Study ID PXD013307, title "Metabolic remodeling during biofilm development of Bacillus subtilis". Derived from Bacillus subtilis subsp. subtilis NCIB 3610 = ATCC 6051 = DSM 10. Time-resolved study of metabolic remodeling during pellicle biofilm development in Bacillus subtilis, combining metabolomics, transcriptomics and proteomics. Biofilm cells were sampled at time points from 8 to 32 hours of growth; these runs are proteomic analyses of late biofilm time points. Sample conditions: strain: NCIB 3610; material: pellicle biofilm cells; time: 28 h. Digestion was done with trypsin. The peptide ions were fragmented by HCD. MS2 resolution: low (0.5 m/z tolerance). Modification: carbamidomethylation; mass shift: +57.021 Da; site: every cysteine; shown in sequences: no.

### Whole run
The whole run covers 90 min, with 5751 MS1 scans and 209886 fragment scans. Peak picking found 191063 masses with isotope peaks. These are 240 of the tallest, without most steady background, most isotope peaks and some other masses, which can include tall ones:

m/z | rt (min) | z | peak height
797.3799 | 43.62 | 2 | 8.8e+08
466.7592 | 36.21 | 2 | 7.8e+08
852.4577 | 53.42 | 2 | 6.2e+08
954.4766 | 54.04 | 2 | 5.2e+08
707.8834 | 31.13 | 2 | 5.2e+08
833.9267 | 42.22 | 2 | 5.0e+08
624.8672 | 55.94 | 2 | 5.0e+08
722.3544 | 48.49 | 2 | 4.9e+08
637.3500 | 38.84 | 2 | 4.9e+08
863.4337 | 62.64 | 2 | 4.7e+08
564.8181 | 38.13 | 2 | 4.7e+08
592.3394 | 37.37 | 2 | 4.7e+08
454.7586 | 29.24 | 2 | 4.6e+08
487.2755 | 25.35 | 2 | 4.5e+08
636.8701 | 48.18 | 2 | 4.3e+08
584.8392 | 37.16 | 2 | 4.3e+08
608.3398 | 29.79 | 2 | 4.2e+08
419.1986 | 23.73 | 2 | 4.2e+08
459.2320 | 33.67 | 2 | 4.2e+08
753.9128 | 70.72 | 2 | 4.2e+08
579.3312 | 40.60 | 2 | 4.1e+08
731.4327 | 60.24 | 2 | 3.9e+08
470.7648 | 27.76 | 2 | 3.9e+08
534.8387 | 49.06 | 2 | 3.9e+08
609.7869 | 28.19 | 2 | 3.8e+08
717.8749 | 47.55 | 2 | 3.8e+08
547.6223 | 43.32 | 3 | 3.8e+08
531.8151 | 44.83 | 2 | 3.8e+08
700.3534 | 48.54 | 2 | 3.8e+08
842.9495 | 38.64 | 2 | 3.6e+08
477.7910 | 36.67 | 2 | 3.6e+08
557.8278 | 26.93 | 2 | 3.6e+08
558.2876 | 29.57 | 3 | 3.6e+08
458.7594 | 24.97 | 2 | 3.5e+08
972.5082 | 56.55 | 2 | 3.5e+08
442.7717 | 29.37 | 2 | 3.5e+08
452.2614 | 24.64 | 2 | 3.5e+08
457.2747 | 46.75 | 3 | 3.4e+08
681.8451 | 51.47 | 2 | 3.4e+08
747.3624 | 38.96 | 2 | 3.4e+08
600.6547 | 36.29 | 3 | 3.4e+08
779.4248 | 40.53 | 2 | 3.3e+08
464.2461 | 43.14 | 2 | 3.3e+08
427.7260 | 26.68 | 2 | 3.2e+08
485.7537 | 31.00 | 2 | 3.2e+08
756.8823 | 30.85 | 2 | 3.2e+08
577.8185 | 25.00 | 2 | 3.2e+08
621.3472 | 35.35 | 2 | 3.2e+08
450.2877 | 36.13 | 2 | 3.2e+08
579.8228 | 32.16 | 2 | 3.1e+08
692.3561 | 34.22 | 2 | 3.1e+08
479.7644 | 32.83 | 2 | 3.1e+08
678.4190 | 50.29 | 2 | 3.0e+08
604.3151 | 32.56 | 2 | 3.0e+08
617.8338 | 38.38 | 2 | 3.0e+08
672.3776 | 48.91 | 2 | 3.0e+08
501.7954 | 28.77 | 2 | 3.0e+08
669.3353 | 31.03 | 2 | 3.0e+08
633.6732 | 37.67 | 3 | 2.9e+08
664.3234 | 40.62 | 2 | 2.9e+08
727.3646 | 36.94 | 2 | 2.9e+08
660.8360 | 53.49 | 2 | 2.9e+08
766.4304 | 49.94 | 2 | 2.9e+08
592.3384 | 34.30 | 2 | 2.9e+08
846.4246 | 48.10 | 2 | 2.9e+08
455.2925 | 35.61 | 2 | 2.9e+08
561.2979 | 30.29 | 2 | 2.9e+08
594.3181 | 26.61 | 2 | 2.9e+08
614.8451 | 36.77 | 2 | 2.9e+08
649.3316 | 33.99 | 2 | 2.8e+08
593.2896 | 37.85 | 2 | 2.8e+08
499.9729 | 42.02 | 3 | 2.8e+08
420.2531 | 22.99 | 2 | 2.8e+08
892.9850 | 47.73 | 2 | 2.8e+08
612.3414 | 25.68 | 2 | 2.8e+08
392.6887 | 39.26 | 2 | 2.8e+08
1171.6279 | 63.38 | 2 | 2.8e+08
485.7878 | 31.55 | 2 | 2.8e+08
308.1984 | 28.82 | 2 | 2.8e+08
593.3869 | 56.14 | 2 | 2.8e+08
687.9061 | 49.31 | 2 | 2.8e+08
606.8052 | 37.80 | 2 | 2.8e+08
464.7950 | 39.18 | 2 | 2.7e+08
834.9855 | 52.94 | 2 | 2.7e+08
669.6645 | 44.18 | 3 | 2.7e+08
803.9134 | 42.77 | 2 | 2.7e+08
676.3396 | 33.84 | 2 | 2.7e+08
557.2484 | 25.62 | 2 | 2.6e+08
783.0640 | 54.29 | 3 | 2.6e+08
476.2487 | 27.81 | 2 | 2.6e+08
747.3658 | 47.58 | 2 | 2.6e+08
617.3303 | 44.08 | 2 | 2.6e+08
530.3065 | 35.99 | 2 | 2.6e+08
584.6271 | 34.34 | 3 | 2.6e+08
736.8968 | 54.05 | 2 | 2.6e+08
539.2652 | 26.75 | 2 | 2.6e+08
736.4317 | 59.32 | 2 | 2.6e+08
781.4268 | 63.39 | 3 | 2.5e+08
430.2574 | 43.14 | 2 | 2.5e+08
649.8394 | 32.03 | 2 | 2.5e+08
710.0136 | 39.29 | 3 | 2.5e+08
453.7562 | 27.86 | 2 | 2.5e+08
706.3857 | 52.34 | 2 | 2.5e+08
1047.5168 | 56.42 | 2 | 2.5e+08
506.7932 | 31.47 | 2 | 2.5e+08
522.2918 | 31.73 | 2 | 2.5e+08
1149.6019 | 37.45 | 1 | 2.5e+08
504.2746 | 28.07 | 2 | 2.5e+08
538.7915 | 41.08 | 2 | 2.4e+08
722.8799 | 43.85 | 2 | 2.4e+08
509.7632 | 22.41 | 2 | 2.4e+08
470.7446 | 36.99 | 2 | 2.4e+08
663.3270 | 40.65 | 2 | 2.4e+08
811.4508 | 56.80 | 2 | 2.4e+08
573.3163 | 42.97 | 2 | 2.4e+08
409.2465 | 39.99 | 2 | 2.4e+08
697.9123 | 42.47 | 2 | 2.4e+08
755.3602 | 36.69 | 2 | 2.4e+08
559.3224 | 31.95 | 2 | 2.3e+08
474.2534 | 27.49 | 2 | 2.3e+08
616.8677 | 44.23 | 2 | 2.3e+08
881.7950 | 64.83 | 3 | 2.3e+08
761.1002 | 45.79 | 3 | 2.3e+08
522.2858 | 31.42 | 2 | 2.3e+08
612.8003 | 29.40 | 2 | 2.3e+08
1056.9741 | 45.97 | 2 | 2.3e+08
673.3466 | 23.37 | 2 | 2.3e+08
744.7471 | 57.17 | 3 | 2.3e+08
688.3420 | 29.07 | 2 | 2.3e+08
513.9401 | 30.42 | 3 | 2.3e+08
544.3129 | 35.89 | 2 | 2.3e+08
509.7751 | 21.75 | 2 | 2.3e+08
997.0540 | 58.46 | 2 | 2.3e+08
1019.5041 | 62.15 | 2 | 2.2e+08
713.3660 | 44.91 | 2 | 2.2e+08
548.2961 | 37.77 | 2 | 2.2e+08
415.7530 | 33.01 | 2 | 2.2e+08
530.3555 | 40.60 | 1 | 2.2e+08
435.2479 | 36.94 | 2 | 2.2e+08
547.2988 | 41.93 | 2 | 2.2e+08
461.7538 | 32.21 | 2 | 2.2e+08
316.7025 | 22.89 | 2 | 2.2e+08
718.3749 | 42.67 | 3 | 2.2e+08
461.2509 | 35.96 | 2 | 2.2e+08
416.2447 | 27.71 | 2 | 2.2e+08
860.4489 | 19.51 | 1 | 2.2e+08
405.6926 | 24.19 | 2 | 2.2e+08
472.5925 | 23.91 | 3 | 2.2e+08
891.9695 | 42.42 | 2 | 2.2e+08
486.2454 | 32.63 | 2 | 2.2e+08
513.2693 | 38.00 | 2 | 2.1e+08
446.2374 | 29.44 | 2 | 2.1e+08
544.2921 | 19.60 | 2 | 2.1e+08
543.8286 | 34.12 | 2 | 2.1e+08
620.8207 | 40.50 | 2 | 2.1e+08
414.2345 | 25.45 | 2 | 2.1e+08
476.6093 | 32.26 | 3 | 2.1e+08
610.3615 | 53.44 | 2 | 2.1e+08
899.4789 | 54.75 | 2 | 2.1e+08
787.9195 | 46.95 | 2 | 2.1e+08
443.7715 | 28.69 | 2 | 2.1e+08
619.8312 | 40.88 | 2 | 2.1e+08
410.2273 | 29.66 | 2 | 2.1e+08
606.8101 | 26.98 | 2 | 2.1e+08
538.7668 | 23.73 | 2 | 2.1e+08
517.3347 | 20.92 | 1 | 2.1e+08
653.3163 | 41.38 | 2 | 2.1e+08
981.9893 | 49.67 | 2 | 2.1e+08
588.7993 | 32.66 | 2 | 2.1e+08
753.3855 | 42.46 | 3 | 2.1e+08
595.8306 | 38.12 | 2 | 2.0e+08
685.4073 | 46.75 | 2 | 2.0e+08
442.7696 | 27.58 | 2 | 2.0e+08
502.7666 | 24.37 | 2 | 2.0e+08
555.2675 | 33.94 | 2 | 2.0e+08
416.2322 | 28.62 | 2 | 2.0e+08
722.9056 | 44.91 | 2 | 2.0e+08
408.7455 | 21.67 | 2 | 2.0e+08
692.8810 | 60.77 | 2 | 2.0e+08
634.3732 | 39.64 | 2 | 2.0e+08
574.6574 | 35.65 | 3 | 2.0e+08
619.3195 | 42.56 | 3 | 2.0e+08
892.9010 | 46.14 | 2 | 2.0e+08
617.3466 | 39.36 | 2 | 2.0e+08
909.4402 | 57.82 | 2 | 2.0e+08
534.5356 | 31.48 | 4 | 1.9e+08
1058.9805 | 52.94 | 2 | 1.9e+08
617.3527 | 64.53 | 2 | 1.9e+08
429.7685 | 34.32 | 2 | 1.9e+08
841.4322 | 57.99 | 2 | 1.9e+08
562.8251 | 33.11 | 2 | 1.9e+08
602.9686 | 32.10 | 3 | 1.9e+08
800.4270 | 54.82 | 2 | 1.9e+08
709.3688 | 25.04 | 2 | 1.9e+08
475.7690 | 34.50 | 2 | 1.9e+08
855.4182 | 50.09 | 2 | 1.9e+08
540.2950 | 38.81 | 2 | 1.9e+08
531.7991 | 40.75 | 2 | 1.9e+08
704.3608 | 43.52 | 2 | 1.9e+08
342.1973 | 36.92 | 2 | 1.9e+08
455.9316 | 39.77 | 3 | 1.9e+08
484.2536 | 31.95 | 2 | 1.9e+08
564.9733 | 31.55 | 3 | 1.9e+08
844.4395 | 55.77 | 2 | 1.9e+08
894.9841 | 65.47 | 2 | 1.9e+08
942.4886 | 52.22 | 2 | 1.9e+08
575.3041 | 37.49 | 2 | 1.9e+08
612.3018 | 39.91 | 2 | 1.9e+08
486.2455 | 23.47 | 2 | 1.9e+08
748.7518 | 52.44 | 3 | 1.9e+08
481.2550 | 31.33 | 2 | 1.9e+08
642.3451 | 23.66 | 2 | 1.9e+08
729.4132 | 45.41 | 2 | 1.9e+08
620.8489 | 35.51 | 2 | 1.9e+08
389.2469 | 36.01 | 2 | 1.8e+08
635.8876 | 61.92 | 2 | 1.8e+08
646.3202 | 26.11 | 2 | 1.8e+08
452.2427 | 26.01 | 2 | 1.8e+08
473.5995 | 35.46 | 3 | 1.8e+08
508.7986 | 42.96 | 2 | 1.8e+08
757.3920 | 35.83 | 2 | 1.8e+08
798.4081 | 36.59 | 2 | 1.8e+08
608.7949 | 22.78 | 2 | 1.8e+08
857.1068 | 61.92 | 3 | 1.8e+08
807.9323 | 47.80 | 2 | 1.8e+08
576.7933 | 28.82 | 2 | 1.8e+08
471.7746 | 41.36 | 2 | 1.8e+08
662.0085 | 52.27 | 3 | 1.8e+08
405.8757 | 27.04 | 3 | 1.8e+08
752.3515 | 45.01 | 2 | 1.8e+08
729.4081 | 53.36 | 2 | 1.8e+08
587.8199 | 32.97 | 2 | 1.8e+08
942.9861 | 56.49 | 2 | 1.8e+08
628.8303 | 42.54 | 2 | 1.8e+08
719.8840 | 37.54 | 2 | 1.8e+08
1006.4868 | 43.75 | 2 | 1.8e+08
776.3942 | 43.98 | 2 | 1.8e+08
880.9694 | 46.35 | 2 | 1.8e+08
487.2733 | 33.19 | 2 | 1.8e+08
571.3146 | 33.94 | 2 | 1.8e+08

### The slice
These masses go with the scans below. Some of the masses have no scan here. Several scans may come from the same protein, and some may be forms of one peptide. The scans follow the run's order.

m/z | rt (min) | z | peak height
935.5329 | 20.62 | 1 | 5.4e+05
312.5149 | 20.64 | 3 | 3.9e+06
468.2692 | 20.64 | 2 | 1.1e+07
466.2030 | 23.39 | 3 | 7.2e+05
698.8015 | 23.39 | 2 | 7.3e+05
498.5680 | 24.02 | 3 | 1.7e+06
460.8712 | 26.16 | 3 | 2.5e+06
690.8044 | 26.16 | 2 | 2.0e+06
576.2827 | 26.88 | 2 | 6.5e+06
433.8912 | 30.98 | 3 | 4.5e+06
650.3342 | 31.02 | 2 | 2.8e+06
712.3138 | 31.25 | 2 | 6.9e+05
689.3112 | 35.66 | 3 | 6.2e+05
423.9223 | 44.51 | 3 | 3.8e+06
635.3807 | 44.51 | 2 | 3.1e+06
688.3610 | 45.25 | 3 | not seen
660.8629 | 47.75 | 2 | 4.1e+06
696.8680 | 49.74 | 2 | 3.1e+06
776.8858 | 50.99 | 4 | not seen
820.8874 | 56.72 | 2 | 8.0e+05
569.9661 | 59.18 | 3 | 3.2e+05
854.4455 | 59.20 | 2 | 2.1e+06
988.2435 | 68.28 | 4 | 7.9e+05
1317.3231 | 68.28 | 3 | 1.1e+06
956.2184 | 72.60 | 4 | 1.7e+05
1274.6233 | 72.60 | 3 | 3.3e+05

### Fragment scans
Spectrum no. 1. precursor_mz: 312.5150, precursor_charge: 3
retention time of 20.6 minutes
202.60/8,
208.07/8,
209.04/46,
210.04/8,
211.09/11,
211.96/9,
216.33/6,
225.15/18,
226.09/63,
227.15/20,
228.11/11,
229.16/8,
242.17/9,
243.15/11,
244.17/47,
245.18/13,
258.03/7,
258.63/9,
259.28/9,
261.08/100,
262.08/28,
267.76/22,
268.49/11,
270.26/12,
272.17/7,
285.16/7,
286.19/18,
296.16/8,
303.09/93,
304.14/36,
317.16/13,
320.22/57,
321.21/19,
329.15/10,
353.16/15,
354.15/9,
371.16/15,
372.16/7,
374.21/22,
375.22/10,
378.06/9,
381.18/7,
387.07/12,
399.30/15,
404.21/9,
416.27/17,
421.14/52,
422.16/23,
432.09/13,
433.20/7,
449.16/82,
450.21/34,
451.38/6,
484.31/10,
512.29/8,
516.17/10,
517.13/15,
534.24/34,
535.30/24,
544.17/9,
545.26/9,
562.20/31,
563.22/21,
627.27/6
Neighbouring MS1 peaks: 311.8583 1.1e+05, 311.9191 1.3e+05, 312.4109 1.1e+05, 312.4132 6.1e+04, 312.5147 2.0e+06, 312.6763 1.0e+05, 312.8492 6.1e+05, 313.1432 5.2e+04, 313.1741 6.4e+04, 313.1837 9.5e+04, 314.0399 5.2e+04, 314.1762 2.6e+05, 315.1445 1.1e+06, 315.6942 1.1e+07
Top candidate: YRELINK
Confidence: 0.90
Assignments: b3^2+ at 225.15; y2-H2O at 243.15; y4^2+ at 244.17; y2 at 261.08; b2-NH3 at 303.09; b2 at 320.22; y3 at 374.21; a3 at 421.14; b3-NH3 at 432.09; b3 at 449.16; b3 isotope at 450.21; b4 at 562.20

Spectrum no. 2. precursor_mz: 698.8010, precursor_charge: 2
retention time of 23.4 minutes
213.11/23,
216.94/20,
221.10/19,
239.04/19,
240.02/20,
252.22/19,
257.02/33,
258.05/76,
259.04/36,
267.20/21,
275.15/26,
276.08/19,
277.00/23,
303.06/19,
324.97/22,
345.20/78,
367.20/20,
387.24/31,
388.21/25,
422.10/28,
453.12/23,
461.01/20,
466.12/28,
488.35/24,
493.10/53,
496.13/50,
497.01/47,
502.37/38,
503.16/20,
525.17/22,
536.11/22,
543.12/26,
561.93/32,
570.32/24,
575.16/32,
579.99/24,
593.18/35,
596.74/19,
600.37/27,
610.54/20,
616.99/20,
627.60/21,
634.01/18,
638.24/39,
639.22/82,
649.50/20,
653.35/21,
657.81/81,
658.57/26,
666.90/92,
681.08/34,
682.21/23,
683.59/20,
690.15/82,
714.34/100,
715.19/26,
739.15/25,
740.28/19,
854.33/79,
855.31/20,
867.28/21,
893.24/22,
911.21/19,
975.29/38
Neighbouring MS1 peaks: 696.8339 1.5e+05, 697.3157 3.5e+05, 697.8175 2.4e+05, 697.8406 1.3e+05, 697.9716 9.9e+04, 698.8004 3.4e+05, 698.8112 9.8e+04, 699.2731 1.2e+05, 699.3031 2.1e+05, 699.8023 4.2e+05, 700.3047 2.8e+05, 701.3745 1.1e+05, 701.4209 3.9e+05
Top candidate: EM(ox)EHGGFGNFQK
Confidence: 0.99
Assignments: y2-H2O at 257.02; y2 at 275.15; b2 at 277.00; y3 at 422.10; y9^2+ at 496.13; b4-H2O at 525.17; y4 at 536.11; b4 at 543.12; y5-H2O at 575.16; y5 at 593.18; y6 at 740.28; y8 at 854.33; y8 isotope at 855.31; b9 at 975.29

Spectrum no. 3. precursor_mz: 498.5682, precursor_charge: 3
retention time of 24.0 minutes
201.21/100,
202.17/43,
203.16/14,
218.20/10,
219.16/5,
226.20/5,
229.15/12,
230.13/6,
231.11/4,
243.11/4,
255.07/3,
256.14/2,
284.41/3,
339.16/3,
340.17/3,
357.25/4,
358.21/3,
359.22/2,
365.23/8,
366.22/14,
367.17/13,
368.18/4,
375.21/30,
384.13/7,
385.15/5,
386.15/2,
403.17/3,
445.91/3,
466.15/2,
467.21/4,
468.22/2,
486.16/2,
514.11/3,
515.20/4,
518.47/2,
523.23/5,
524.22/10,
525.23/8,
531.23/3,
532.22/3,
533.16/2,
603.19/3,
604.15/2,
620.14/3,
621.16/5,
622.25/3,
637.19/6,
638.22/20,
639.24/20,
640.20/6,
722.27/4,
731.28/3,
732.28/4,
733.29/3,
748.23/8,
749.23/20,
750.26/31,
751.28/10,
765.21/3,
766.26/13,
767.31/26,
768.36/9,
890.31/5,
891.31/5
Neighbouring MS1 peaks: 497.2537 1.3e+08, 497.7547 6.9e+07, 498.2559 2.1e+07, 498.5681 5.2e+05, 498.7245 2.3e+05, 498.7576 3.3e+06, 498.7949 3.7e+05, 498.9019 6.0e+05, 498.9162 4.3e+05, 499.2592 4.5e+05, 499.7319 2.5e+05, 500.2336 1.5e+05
Top candidate: unidentified

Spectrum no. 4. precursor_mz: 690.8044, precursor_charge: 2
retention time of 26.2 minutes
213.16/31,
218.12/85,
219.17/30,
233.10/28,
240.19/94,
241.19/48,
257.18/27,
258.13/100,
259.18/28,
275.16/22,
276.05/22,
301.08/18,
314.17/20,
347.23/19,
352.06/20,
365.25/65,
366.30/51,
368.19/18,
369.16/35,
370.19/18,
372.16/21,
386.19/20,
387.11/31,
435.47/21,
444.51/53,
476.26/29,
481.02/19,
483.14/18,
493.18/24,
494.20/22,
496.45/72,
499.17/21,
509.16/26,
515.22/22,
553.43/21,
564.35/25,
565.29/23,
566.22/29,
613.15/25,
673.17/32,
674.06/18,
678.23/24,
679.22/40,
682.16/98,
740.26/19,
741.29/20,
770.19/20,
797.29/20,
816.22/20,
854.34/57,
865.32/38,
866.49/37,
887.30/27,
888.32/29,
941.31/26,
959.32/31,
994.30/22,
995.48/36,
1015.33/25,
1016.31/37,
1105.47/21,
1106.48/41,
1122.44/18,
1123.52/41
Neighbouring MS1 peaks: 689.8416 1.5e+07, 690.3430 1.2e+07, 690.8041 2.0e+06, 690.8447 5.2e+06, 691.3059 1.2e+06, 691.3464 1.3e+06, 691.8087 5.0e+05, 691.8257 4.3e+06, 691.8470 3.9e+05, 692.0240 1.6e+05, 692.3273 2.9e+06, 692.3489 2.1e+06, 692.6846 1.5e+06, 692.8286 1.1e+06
Compared with scan 2, this peptide measures about 15.99 Da lighter. The peaks in common include scan 2's y2, y6, y8 and y9^2+. Shifted by that mass: that scan's b9 to 959.32.
Top candidate: EMEHGGFGNFQK
Confidence: 0.99
Assignments: a2 at 233.10; y2-H2O at 257.18; y2 at 275.16; b3-H2O at 372.16; y9^2+ at 496.45; a4 at 499.17; b4-H2O at 509.16; b5-H2O at 566.22; p-H2O^2+ at 682.16; y6 at 740.26; b7-H2O at 770.19; y7 at 797.29; y8 at 854.34; b9-H2O at 941.31; b9 at 959.32; b10 at 1106.48

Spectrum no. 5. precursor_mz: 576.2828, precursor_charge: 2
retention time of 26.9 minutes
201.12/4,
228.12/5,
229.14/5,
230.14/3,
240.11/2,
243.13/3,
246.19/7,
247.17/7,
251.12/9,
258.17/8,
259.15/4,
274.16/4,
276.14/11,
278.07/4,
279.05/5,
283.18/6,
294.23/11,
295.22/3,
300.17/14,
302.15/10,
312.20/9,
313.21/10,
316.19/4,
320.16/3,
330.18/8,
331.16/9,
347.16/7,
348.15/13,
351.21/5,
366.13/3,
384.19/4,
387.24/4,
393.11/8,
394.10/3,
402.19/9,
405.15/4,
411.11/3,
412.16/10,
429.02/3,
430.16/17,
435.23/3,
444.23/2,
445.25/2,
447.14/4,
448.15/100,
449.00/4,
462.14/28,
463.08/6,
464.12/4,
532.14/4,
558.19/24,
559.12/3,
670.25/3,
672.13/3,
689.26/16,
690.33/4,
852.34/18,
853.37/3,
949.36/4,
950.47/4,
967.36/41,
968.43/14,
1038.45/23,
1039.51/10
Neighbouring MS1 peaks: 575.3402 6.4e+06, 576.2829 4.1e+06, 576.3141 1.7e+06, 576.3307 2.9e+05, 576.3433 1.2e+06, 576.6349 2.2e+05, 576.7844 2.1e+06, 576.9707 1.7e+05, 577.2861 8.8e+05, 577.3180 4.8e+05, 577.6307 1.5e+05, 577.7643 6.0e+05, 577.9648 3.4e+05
Top candidate: LADYNIGEEK
Confidence: 0.99
Assignments: y2-H2O at 258.17; y2 at 276.14; b3 at 300.17; y3 at 405.15; a4 at 435.23; y4-H2O at 444.23; y4 at 462.14; y5-NH3 at 558.19; y6 at 689.26; b6 at 690.33; y7 at 852.34; y7 isotope at 853.37; y8-H2O at 949.36; y8 at 967.36; y8 isotope at 968.43; y9 at 1038.45; y9 isotope at 1039.51

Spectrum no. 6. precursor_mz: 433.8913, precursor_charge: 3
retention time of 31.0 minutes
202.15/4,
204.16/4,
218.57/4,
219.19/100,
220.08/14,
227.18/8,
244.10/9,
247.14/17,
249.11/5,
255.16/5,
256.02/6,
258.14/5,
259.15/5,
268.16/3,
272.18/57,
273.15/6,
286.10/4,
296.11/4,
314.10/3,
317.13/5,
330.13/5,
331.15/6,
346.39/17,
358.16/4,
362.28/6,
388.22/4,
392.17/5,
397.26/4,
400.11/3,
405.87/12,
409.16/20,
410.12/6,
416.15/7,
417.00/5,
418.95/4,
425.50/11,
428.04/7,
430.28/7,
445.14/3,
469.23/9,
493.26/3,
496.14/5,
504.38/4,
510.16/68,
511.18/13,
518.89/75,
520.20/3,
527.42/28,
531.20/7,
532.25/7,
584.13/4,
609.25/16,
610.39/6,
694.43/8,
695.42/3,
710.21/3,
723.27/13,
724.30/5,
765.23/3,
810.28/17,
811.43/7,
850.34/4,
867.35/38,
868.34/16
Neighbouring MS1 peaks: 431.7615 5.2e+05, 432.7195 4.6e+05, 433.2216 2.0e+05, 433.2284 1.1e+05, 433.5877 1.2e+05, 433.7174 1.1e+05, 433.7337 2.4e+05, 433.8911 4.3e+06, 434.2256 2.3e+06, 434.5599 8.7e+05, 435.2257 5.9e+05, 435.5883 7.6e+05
Top candidate: FVWGSNVTHPR
Confidence: 0.99
Assignments: a2 at 219.19; b2 at 247.14; y2 at 272.18; y6^2+ at 362.28; y7^2+ at 405.87; y3 at 409.16; y3 isotope at 410.12; y4 at 510.16; y4 isotope at 511.18; y9^2+ at 527.42; y5 at 609.25; y5 isotope at 610.39; y6 at 723.27; y6 isotope at 724.30; y7 at 810.28; y7 isotope at 811.43; y8 at 867.35; y8 isotope at 868.34

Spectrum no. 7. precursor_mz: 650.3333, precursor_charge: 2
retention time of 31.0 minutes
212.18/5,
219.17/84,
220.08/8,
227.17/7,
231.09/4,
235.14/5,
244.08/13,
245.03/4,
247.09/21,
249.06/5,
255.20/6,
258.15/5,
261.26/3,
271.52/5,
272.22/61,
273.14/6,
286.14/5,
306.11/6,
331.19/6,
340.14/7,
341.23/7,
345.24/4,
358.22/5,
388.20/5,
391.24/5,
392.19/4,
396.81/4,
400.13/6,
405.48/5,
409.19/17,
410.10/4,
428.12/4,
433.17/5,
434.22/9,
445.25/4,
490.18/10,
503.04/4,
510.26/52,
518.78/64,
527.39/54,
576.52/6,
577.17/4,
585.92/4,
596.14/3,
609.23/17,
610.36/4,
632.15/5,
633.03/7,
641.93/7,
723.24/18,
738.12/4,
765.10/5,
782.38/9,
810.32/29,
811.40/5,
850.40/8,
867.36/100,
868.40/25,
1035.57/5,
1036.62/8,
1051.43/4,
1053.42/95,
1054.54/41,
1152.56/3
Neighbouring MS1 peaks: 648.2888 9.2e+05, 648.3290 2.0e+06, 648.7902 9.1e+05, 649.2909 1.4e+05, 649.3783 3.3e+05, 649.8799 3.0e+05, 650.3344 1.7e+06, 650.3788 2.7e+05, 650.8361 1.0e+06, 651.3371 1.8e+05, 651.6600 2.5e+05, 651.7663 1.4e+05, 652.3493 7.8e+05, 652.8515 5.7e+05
The same neutral mass as scan 6, in a different charge state and at about the same time. Shared peaks include scan 6's y2, y3, y4, y5, y6, y7, y8 and y9^2+.
Top candidate: FVWGSNVTHPR
Confidence: 0.99
Assignments: a2 at 219.17; b2 at 247.09; y2 at 272.22; y3-H2O at 391.24; y3 at 409.19; y3 isotope at 410.10; b3 at 433.17; y8^2+ at 434.22; b4 at 490.18; y4 at 510.26; y9^2+ at 527.39; b5 at 577.17; y5 at 609.23; y5 isotope at 610.36; y6 at 723.24; y7 at 810.32; y7 isotope at 811.40; y8-NH3 at 850.40; y8 at 867.36; y8 isotope at 868.40; y9 at 1053.42; y9 isotope at 1054.54; y10 at 1152.56

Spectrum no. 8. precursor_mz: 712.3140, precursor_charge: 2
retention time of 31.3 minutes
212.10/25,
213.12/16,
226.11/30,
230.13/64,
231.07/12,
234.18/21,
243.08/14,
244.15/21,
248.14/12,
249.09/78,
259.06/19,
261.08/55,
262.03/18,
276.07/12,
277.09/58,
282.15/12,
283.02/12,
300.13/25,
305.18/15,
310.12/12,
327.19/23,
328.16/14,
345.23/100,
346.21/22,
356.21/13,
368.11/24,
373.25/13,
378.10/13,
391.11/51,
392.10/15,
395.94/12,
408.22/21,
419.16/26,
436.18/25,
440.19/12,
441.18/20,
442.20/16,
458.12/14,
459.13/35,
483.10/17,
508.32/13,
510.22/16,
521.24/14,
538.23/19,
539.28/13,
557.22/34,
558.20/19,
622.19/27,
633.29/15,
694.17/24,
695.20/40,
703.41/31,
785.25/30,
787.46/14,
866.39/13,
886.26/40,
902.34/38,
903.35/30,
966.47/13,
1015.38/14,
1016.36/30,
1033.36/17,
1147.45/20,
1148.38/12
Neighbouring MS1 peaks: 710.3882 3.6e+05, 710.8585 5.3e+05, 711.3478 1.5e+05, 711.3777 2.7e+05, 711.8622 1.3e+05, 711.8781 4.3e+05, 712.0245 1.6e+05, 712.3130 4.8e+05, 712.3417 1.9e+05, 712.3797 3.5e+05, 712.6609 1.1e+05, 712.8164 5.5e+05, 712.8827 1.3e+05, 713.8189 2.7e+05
Top candidate: M(ox)ENFTYYNPTK
Confidence: 0.99
Assignments: y2 at 248.14; a2 at 249.09; b2-H2O at 259.06; b2 at 277.09; y3-H2O at 327.19; y3 at 345.23; b3 at 391.11; b3 isotope at 392.10; y4-H2O at 441.18; y4 at 459.13; a4 at 510.22; b4 at 538.23; y5 at 622.19; p-H2O^2+ at 703.41; y6 at 785.25; y7 at 886.26; y8-H2O at 1015.38; y8 at 1033.36; y9 at 1147.45; y9 isotope at 1148.38

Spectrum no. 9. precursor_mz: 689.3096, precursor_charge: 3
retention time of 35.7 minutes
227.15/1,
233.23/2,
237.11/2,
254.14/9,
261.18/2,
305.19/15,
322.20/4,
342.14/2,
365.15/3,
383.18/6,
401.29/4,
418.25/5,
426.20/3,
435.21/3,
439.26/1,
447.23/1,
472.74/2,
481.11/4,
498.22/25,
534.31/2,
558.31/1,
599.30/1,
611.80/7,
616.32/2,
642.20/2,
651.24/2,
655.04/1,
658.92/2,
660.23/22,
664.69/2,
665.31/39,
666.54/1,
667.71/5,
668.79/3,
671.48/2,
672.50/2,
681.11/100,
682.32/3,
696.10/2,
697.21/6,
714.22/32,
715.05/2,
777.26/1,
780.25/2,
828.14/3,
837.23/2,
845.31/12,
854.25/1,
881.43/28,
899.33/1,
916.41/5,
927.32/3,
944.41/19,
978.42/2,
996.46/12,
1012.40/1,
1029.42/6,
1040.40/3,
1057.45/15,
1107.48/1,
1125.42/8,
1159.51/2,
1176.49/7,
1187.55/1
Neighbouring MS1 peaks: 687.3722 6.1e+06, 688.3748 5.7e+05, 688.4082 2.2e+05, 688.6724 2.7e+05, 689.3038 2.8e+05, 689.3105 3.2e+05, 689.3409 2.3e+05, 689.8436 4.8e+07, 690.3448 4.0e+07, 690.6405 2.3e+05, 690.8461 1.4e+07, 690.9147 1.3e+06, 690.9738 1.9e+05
Top candidate: no reliable match

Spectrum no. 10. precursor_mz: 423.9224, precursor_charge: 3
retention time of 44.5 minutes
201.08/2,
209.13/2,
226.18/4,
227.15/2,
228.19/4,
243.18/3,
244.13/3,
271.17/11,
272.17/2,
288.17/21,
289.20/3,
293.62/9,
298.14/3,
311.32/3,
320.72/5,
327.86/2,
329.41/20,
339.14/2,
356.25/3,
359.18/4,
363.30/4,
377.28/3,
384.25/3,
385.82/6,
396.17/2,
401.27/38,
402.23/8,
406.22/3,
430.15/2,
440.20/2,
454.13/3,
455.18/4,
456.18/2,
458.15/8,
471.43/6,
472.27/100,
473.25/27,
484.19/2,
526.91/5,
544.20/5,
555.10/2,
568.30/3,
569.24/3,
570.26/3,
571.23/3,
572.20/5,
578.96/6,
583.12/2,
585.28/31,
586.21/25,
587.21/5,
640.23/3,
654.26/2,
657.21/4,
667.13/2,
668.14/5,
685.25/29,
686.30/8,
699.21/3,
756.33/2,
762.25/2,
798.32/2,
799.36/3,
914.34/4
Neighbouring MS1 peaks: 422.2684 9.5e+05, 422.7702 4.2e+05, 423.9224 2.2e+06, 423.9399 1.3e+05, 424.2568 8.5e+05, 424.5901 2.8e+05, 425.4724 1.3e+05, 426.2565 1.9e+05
Top candidate: LNKDDVLAILR
Confidence: 0.99
Assignments: y2-NH3 at 271.17; y2 at 288.17; b5^2+ or y5^2+ at 293.62; b3 at 356.25; y3-NH3 at 384.25; y3 at 401.27; y3 isotope at 402.23; y4 at 472.27; y4 isotope at 473.25; y10^2+ at 578.96; y5 at 585.28; b6 at 685.25; b6 isotope at 686.30; b7 at 798.32; y7 at 799.36

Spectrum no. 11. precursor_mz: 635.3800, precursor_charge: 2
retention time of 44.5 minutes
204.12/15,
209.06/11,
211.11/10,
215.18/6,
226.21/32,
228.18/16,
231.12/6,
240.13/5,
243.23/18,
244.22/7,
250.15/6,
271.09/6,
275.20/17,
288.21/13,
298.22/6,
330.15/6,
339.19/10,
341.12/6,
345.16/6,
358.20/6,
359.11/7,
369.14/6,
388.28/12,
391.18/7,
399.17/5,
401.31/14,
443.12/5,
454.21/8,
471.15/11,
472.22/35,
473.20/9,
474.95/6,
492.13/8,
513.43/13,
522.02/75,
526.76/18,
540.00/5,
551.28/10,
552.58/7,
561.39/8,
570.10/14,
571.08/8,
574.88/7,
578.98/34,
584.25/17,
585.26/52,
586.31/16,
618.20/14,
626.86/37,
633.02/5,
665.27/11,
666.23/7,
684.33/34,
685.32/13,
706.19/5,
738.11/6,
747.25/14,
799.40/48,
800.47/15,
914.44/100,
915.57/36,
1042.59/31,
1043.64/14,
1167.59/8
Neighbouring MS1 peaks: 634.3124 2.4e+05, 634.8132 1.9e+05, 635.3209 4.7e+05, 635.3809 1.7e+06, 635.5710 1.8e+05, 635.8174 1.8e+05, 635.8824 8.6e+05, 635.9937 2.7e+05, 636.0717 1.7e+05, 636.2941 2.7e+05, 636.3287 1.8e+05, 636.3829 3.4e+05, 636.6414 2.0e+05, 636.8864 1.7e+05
Same neutral mass as scan 10, at another charge and at about the same time. The peaks in common include that scan's y2, y3, y4, y5, y7 and y10^2+.
Top candidate: LNKDDVLAILR
Confidence: 0.99
Assignments: b2-NH3 at 211.11; b2 at 228.18; y2-NH3 at 271.09; y2 at 288.21; b3-NH3 at 339.19; y3 at 401.31; a4 at 443.12; b4 at 471.15; y4 at 472.22; y4 isotope at 473.20; y9^2+ at 522.02; y10^2+ at 578.98; y5 at 585.26; y6 at 684.33; y7 at 799.40; y7 isotope at 800.47; y8 at 914.44; y8 isotope at 915.57; y9 at 1042.59; y9 isotope at 1043.64

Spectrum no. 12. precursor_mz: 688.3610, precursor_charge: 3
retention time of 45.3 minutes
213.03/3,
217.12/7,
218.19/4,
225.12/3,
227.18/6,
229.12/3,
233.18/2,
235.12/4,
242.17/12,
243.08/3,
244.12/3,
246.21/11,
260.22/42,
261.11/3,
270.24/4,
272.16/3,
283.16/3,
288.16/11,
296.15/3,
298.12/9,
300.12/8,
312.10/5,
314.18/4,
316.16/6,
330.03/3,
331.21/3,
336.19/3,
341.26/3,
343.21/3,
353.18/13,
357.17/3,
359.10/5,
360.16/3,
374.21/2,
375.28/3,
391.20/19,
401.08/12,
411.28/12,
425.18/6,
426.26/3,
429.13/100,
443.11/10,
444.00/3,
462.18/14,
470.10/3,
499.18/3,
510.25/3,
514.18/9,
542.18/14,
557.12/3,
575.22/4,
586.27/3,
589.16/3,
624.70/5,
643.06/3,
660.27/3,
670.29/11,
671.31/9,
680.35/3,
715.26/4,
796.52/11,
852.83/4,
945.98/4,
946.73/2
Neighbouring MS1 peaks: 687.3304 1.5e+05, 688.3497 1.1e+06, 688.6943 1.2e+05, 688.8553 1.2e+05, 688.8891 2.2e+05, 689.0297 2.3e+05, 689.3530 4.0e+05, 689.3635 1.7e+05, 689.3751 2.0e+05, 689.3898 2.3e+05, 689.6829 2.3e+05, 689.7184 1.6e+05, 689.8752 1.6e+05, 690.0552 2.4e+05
Top candidate: TADAIYSESELDRLPALAK
Confidence: 0.99
Assignments: a3 at 260.22; b3 at 288.16; b4 at 359.10; y14^2+ at 796.52; y17^2+ at 945.98

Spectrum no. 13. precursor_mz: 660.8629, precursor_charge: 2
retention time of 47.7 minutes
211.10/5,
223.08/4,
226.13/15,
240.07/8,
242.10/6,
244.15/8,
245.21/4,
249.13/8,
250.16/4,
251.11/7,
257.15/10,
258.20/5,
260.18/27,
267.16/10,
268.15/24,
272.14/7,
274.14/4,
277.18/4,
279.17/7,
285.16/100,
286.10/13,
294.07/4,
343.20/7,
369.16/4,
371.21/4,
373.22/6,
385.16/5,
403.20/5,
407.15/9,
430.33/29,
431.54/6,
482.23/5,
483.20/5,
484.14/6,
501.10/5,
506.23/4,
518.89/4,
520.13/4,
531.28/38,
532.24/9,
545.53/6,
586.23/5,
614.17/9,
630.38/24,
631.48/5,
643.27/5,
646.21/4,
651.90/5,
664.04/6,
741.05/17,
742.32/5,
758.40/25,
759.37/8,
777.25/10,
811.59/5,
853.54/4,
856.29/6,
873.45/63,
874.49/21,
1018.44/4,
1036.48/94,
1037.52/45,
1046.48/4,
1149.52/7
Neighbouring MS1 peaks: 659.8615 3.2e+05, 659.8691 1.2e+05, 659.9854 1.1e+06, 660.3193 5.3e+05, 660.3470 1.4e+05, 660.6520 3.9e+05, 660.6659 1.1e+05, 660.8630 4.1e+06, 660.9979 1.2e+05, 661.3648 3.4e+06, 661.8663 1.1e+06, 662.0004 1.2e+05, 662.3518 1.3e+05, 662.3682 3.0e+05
Top candidate: NGLYDQVTGILK
Confidence: 0.99
Assignments: y2-H2O at 242.10; a3 at 257.15; y2 at 260.18; b3-H2O at 267.16; b3-NH3 at 268.15; b3 at 285.16; y3 at 373.22; y4 at 430.33; y9^2+ at 518.89; y5 at 531.28; y5 isotope at 532.24; y6 at 630.38; y6 isotope at 631.48; p-H2O^2+ at 651.90; y7 at 758.40; y7 isotope at 759.37; y8 at 873.45; y8 isotope at 874.49; y9-H2O at 1018.44; y9 at 1036.48; y9 isotope at 1037.52; y10 at 1149.52

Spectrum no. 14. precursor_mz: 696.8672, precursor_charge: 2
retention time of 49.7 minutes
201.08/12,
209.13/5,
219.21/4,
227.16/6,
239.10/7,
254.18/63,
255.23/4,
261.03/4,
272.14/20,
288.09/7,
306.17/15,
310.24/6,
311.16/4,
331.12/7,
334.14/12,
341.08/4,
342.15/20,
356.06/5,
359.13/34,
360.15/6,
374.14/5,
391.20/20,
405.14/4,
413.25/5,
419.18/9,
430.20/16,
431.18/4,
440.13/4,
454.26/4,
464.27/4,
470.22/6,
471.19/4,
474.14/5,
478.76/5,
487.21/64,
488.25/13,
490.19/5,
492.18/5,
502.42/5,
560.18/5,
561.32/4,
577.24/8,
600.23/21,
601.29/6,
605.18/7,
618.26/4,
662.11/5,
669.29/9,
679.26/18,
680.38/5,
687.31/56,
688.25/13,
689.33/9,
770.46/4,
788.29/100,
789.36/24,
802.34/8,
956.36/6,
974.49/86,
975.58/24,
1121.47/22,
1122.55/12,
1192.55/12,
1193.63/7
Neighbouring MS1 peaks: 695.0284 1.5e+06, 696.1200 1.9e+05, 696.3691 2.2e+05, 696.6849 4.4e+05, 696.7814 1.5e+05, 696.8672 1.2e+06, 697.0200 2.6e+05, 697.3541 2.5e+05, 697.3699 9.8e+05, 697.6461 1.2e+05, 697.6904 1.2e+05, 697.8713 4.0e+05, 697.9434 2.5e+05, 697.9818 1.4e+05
Top candidate: LSAFWTSLGAPSR
Confidence: 0.99
Assignments: b2 at 201.08; b3-H2O at 254.18; b3 at 272.14; y3-H2O at 341.08; y3-NH3 at 342.15; y3 at 359.13; y3 isotope at 360.15; a4 at 391.20; y4-NH3 at 413.25; b4 at 419.18; y4 at 430.20; y4 isotope at 431.18; y5-NH3 at 470.22; y5 at 487.21; y5 isotope at 488.25; a5 at 577.24; y6 at 600.23; y6 isotope at 601.29; b5 at 605.18; y7-H2O at 669.29; y7 at 687.31; y8 at 788.29; y8 isotope at 789.36; y9-H2O at 956.36; y9 at 974.49; y9 isotope at 975.58; y10 at 1121.47; y10 isotope at 1122.55; y11 at 1192.55; y11 isotope at 1193.63

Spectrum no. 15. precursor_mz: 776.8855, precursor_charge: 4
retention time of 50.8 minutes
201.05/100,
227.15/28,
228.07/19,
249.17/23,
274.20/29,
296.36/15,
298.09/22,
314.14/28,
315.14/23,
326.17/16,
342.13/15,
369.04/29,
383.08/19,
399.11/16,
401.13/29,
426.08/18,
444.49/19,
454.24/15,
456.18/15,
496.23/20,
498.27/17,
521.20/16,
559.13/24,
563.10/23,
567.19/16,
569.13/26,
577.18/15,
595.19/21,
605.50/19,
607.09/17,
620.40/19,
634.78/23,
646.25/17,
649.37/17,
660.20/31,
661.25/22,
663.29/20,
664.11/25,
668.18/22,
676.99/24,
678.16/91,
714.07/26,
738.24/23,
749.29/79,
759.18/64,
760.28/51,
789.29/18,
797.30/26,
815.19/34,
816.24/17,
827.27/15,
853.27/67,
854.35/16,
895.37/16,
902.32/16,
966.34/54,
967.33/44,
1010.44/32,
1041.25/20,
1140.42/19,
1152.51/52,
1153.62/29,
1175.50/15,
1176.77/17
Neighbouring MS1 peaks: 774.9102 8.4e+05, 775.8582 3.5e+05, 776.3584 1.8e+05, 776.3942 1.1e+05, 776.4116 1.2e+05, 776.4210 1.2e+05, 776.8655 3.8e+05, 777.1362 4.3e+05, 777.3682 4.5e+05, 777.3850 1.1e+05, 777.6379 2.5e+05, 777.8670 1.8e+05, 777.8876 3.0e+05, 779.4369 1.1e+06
Top candidate: THESDTGSPEVQIAILTDSIN(deam)NLNEHLR
Confidence: 0.70
Other candidates: THESDTGSPEVQIAILTDSINN(deam)LNEHLR (0.10)
Assignments (first sequence): b10^2+ at 521.20; b12^2+ at 634.78; y11^2+ at 663.29; y5 at 668.18; y12^2+ at 714.07; b8-H2O at 797.30; b8 at 815.19; b8 isotope at 816.24; y14^2+ at 827.27; y7 at 895.37; y8 at 1010.44; b10 at 1041.25; b11 at 1140.42

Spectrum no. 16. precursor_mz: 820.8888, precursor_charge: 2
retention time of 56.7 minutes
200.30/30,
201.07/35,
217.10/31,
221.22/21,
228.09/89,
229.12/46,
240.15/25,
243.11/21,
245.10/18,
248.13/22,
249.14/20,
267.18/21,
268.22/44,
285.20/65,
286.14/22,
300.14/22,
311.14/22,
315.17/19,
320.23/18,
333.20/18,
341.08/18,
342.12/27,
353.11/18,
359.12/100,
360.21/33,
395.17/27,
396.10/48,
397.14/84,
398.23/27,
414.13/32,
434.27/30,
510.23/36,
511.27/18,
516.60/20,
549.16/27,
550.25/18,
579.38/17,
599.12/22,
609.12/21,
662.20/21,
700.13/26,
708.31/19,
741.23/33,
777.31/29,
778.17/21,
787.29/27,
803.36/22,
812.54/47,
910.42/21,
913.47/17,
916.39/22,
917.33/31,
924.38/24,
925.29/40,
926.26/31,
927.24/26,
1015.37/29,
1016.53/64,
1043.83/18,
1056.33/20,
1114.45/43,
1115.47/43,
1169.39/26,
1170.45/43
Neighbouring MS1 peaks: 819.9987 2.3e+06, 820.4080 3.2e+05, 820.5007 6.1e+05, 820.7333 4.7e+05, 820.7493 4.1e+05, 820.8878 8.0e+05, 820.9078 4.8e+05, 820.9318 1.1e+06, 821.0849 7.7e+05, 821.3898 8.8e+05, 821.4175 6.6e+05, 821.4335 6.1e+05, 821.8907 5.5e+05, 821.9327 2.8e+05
Top candidate: NLMLNMFDIDTEGK
Confidence: 0.99
Assignments: b2 at 228.09; y3-H2O at 315.17; y3 at 333.20; b3-H2O at 341.08; b3-NH3 at 342.12; b3 at 359.12; b3 isotope at 360.21; y4 at 434.27; y5 at 549.16; y6 at 662.20; b6-NH3 at 700.13; y7 at 777.31; y8 at 924.38; y10 at 1169.39

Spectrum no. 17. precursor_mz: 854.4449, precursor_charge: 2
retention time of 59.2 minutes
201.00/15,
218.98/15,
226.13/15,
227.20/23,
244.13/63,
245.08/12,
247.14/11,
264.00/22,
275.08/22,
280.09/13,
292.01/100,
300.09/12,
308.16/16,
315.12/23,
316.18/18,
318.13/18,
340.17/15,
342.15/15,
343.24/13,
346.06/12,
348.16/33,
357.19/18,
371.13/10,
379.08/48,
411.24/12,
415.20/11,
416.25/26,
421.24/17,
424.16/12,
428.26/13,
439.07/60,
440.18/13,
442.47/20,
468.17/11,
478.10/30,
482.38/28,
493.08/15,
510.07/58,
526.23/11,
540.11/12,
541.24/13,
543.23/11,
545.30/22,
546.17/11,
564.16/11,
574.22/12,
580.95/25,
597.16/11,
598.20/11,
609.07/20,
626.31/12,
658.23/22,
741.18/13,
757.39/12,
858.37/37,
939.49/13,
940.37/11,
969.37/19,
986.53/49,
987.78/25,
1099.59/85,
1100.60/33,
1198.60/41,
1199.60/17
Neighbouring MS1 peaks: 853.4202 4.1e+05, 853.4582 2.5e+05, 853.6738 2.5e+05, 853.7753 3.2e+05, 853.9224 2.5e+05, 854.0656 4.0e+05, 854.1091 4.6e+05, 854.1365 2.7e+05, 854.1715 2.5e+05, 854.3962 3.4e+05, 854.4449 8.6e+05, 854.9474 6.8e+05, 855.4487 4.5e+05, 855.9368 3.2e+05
Top candidate: MCFAVLQTVIETAPK
Confidence: 0.99
Assignments: y2-H2O at 226.13; y2 at 244.13; a2 at 264.00; b2 at 292.01; y3 at 315.12; y7^2+ at 379.08; y4 at 416.25; b3 at 439.07; b3 isotope at 440.18; b4 at 510.07; y5 at 545.30; y5 isotope at 546.17; b5 at 609.07; y6 at 658.23; y7 at 757.39; y8 at 858.37; y9 at 986.53; y10 at 1099.59; y10 isotope at 1100.60; y11 at 1198.60; y11 isotope at 1199.60

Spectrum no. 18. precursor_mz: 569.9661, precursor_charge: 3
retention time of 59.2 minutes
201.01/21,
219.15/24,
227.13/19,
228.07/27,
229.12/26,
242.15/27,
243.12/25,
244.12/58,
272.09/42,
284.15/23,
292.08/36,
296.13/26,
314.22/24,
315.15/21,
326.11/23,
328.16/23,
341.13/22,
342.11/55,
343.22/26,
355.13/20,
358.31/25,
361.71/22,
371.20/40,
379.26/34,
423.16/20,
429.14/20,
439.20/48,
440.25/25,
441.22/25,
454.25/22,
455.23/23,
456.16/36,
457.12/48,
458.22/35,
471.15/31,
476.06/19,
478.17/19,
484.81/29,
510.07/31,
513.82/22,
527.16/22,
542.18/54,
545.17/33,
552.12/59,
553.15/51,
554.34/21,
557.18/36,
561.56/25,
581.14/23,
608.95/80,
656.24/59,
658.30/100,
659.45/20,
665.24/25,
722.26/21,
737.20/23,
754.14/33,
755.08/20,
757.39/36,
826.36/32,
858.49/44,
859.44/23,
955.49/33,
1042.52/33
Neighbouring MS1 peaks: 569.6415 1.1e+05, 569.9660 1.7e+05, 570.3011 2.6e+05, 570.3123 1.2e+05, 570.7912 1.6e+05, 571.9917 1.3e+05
The same neutral mass as scan 17, in a different charge state and at about the same time. Shared peaks include that scan's b4, y2, y3, y5, y6, y7, y7^2+ and y8.
Top candidate: MCFAVLQTVIETAPK
Confidence: 0.99
Assignments: y2-NH3 at 227.13; y2 at 244.12; b2 at 292.08; y3 at 315.15; y7^2+ at 379.26; b3 at 439.20; b8^2+ at 476.06; b4 at 510.07; y5 at 545.17; y6 at 658.30; y6 isotope at 659.45; b6 at 722.26; y7 at 757.39; y8 at 858.49; y8 isotope at 859.44

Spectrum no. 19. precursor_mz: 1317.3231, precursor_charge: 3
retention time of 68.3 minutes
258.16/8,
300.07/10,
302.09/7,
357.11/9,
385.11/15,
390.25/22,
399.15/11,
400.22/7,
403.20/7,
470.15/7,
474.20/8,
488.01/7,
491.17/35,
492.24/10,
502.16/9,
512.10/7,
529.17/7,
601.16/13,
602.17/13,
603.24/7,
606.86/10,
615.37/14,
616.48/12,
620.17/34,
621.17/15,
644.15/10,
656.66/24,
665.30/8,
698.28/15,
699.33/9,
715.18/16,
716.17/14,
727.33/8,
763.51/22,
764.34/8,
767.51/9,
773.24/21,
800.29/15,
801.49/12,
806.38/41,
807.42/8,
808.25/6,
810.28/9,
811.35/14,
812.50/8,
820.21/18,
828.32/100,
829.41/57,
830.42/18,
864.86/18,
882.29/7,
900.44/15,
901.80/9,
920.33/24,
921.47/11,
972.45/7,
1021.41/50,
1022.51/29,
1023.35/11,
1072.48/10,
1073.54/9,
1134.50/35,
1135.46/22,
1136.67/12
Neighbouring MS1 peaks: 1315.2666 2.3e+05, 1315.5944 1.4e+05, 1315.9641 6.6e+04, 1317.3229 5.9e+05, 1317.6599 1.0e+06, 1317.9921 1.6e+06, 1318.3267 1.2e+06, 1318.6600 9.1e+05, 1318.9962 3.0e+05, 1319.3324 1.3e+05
Top candidate: KVTAEDALPFGTVLTLAATGSEMNPDSVITNWETNEK
Confidence: 0.99
Assignments: y2-H2O at 258.16; y3 at 390.25; b4 at 400.22; y4-NH3 at 474.20; y4 at 491.17; y4 isotope at 492.24; b5-NH3 at 512.10; b5 at 529.17; y5 at 620.17; y5 isotope at 621.17; b6 at 644.15; b13^2+ at 665.30; b7-NH3 at 698.28; b7 at 715.18; y6 at 806.38; y6 isotope at 807.42; b8-H2O at 810.28; b8-NH3 at 811.35; b8-NH3 isotope at 812.50; b8 at 828.32; b8 isotope at 829.41; b18^2+ at 900.44; y7 at 920.33; y7 isotope at 921.47; y8 at 1021.41; b10 at 1072.48; y9 at 1134.50; y9 isotope at 1135.46

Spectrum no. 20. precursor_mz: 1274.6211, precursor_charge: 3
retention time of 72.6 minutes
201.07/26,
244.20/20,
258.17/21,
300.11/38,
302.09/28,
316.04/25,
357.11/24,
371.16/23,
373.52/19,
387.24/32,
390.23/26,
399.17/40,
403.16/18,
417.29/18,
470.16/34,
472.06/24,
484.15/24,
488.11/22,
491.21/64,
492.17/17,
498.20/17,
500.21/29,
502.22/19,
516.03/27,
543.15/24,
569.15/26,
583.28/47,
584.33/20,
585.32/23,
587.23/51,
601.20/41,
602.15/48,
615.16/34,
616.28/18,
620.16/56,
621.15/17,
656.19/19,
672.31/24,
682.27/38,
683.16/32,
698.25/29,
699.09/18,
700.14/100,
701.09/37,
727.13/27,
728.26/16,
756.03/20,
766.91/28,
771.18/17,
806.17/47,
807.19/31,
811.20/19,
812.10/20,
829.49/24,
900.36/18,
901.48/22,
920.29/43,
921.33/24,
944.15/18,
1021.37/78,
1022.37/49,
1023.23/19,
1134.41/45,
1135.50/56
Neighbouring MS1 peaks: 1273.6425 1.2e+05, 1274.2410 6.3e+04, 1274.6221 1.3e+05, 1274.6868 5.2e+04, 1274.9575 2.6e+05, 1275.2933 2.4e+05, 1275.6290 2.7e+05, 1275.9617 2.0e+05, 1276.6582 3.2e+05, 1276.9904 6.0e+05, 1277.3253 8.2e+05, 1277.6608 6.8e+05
Against scan 19, the neutral mass is about 128.11 Da lighter. Recurring here: scan 19's y3, y4, y5, y6, y7, y8 and y9. Moved by the same mass: scan 19's b6 to 516.03 (b5 here), b7 to 587.23 (b6 here), b8 to 700.14 (b7 here).
Top candidate: VTAEDALPFGTVLTLAATGSEMNPDSVITNWETNEK
Confidence: 0.90
Assignments: b2 at 201.07; y3 at 390.23; a5 at 488.11; y4 at 491.21; y4 isotope at 492.17; b5-H2O at 498.20; b5 at 516.03; b6-H2O at 569.15; b6 at 587.23; y5 at 620.16; y5 isotope at 621.15; b7-H2O at 682.27; b7 at 700.14; b7 isotope at 701.09; y13^2+ at 766.91; y6 at 806.17; y6 isotope at 807.19; y7 at 920.29; y7 isotope at 921.33; y8 at 1021.37; y8 isotope at 1022.37; y9 at 1134.41

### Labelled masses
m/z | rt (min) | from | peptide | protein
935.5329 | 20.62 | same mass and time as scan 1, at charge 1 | YRELINK | rpsO
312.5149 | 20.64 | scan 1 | YRELINK | rpsO
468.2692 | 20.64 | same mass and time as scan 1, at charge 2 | YRELINK | rpsO
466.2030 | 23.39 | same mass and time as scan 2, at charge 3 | EM(ox)EHGGFGNFQK | yugK
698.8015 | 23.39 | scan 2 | EM(ox)EHGGFGNFQK | yugK
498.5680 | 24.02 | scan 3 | unassigned | -
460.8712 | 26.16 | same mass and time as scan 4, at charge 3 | EMEHGGFGNFQK | yugK
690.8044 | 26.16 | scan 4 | EMEHGGFGNFQK | yugK
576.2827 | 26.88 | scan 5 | LADYNIGEEK | yugK
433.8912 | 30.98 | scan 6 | FVWGSNVTHPR | yugK
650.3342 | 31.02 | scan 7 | FVWGSNVTHPR | yugK
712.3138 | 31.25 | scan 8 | M(ox)ENFTYYNPTK | yugK
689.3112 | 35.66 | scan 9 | unassigned | -
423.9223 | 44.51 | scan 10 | LNKDDVLAILR | yugK
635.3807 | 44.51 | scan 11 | LNKDDVLAILR | yugK
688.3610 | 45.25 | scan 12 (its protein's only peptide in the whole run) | TADAIYSESELDRLPALAK | yfhO (rests on one peptide)
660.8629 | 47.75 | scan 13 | NGLYDQVTGILK | yugK
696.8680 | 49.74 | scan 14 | LSAFWTSLGAPSR | yugK
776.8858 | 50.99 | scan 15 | THESDTGSPEVQIAILTDSIN(deam)NLNEHLR (site uncertain) | rpsO
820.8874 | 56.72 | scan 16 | NLMLNMFDIDTEGK | yugK
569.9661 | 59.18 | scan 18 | MCFAVLQTVIETAPK | yugK
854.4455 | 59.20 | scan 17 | MCFAVLQTVIETAPK | yugK
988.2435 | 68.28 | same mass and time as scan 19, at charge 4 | KVTAEDALPFGTVLTLAATGSEMNPDSVITNWETNEK | yugK
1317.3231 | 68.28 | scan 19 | KVTAEDALPFGTVLTLAATGSEMNPDSVITNWETNEK | yugK
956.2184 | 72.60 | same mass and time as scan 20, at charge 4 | VTAEDALPFGTVLTLAATGSEMNPDSVITNWETNEK | yugK
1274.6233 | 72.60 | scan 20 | VTAEDALPFGTVLTLAATGSEMNPDSVITNWETNEK | yugK

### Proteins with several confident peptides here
- Scans 1 and 15: 2 peptides of Small ribosomal subunit protein uS15 (rpsO, P21473). These scans cover residues 17-44 and 78-84 of its 89 residues.
- Scans 2, 4, 5, 6, 7, 8, 10, 11, 13, 14, 16, 17, 18, 19 and 20: 11 peptides of Probable NADH-dependent butanol dehydrogenase 2 (yugK, O05240). These scans cover residues 1-11, 45-56, 124-171, 216-230, 306-319, 332-354 and 365-387 of its 390 residues.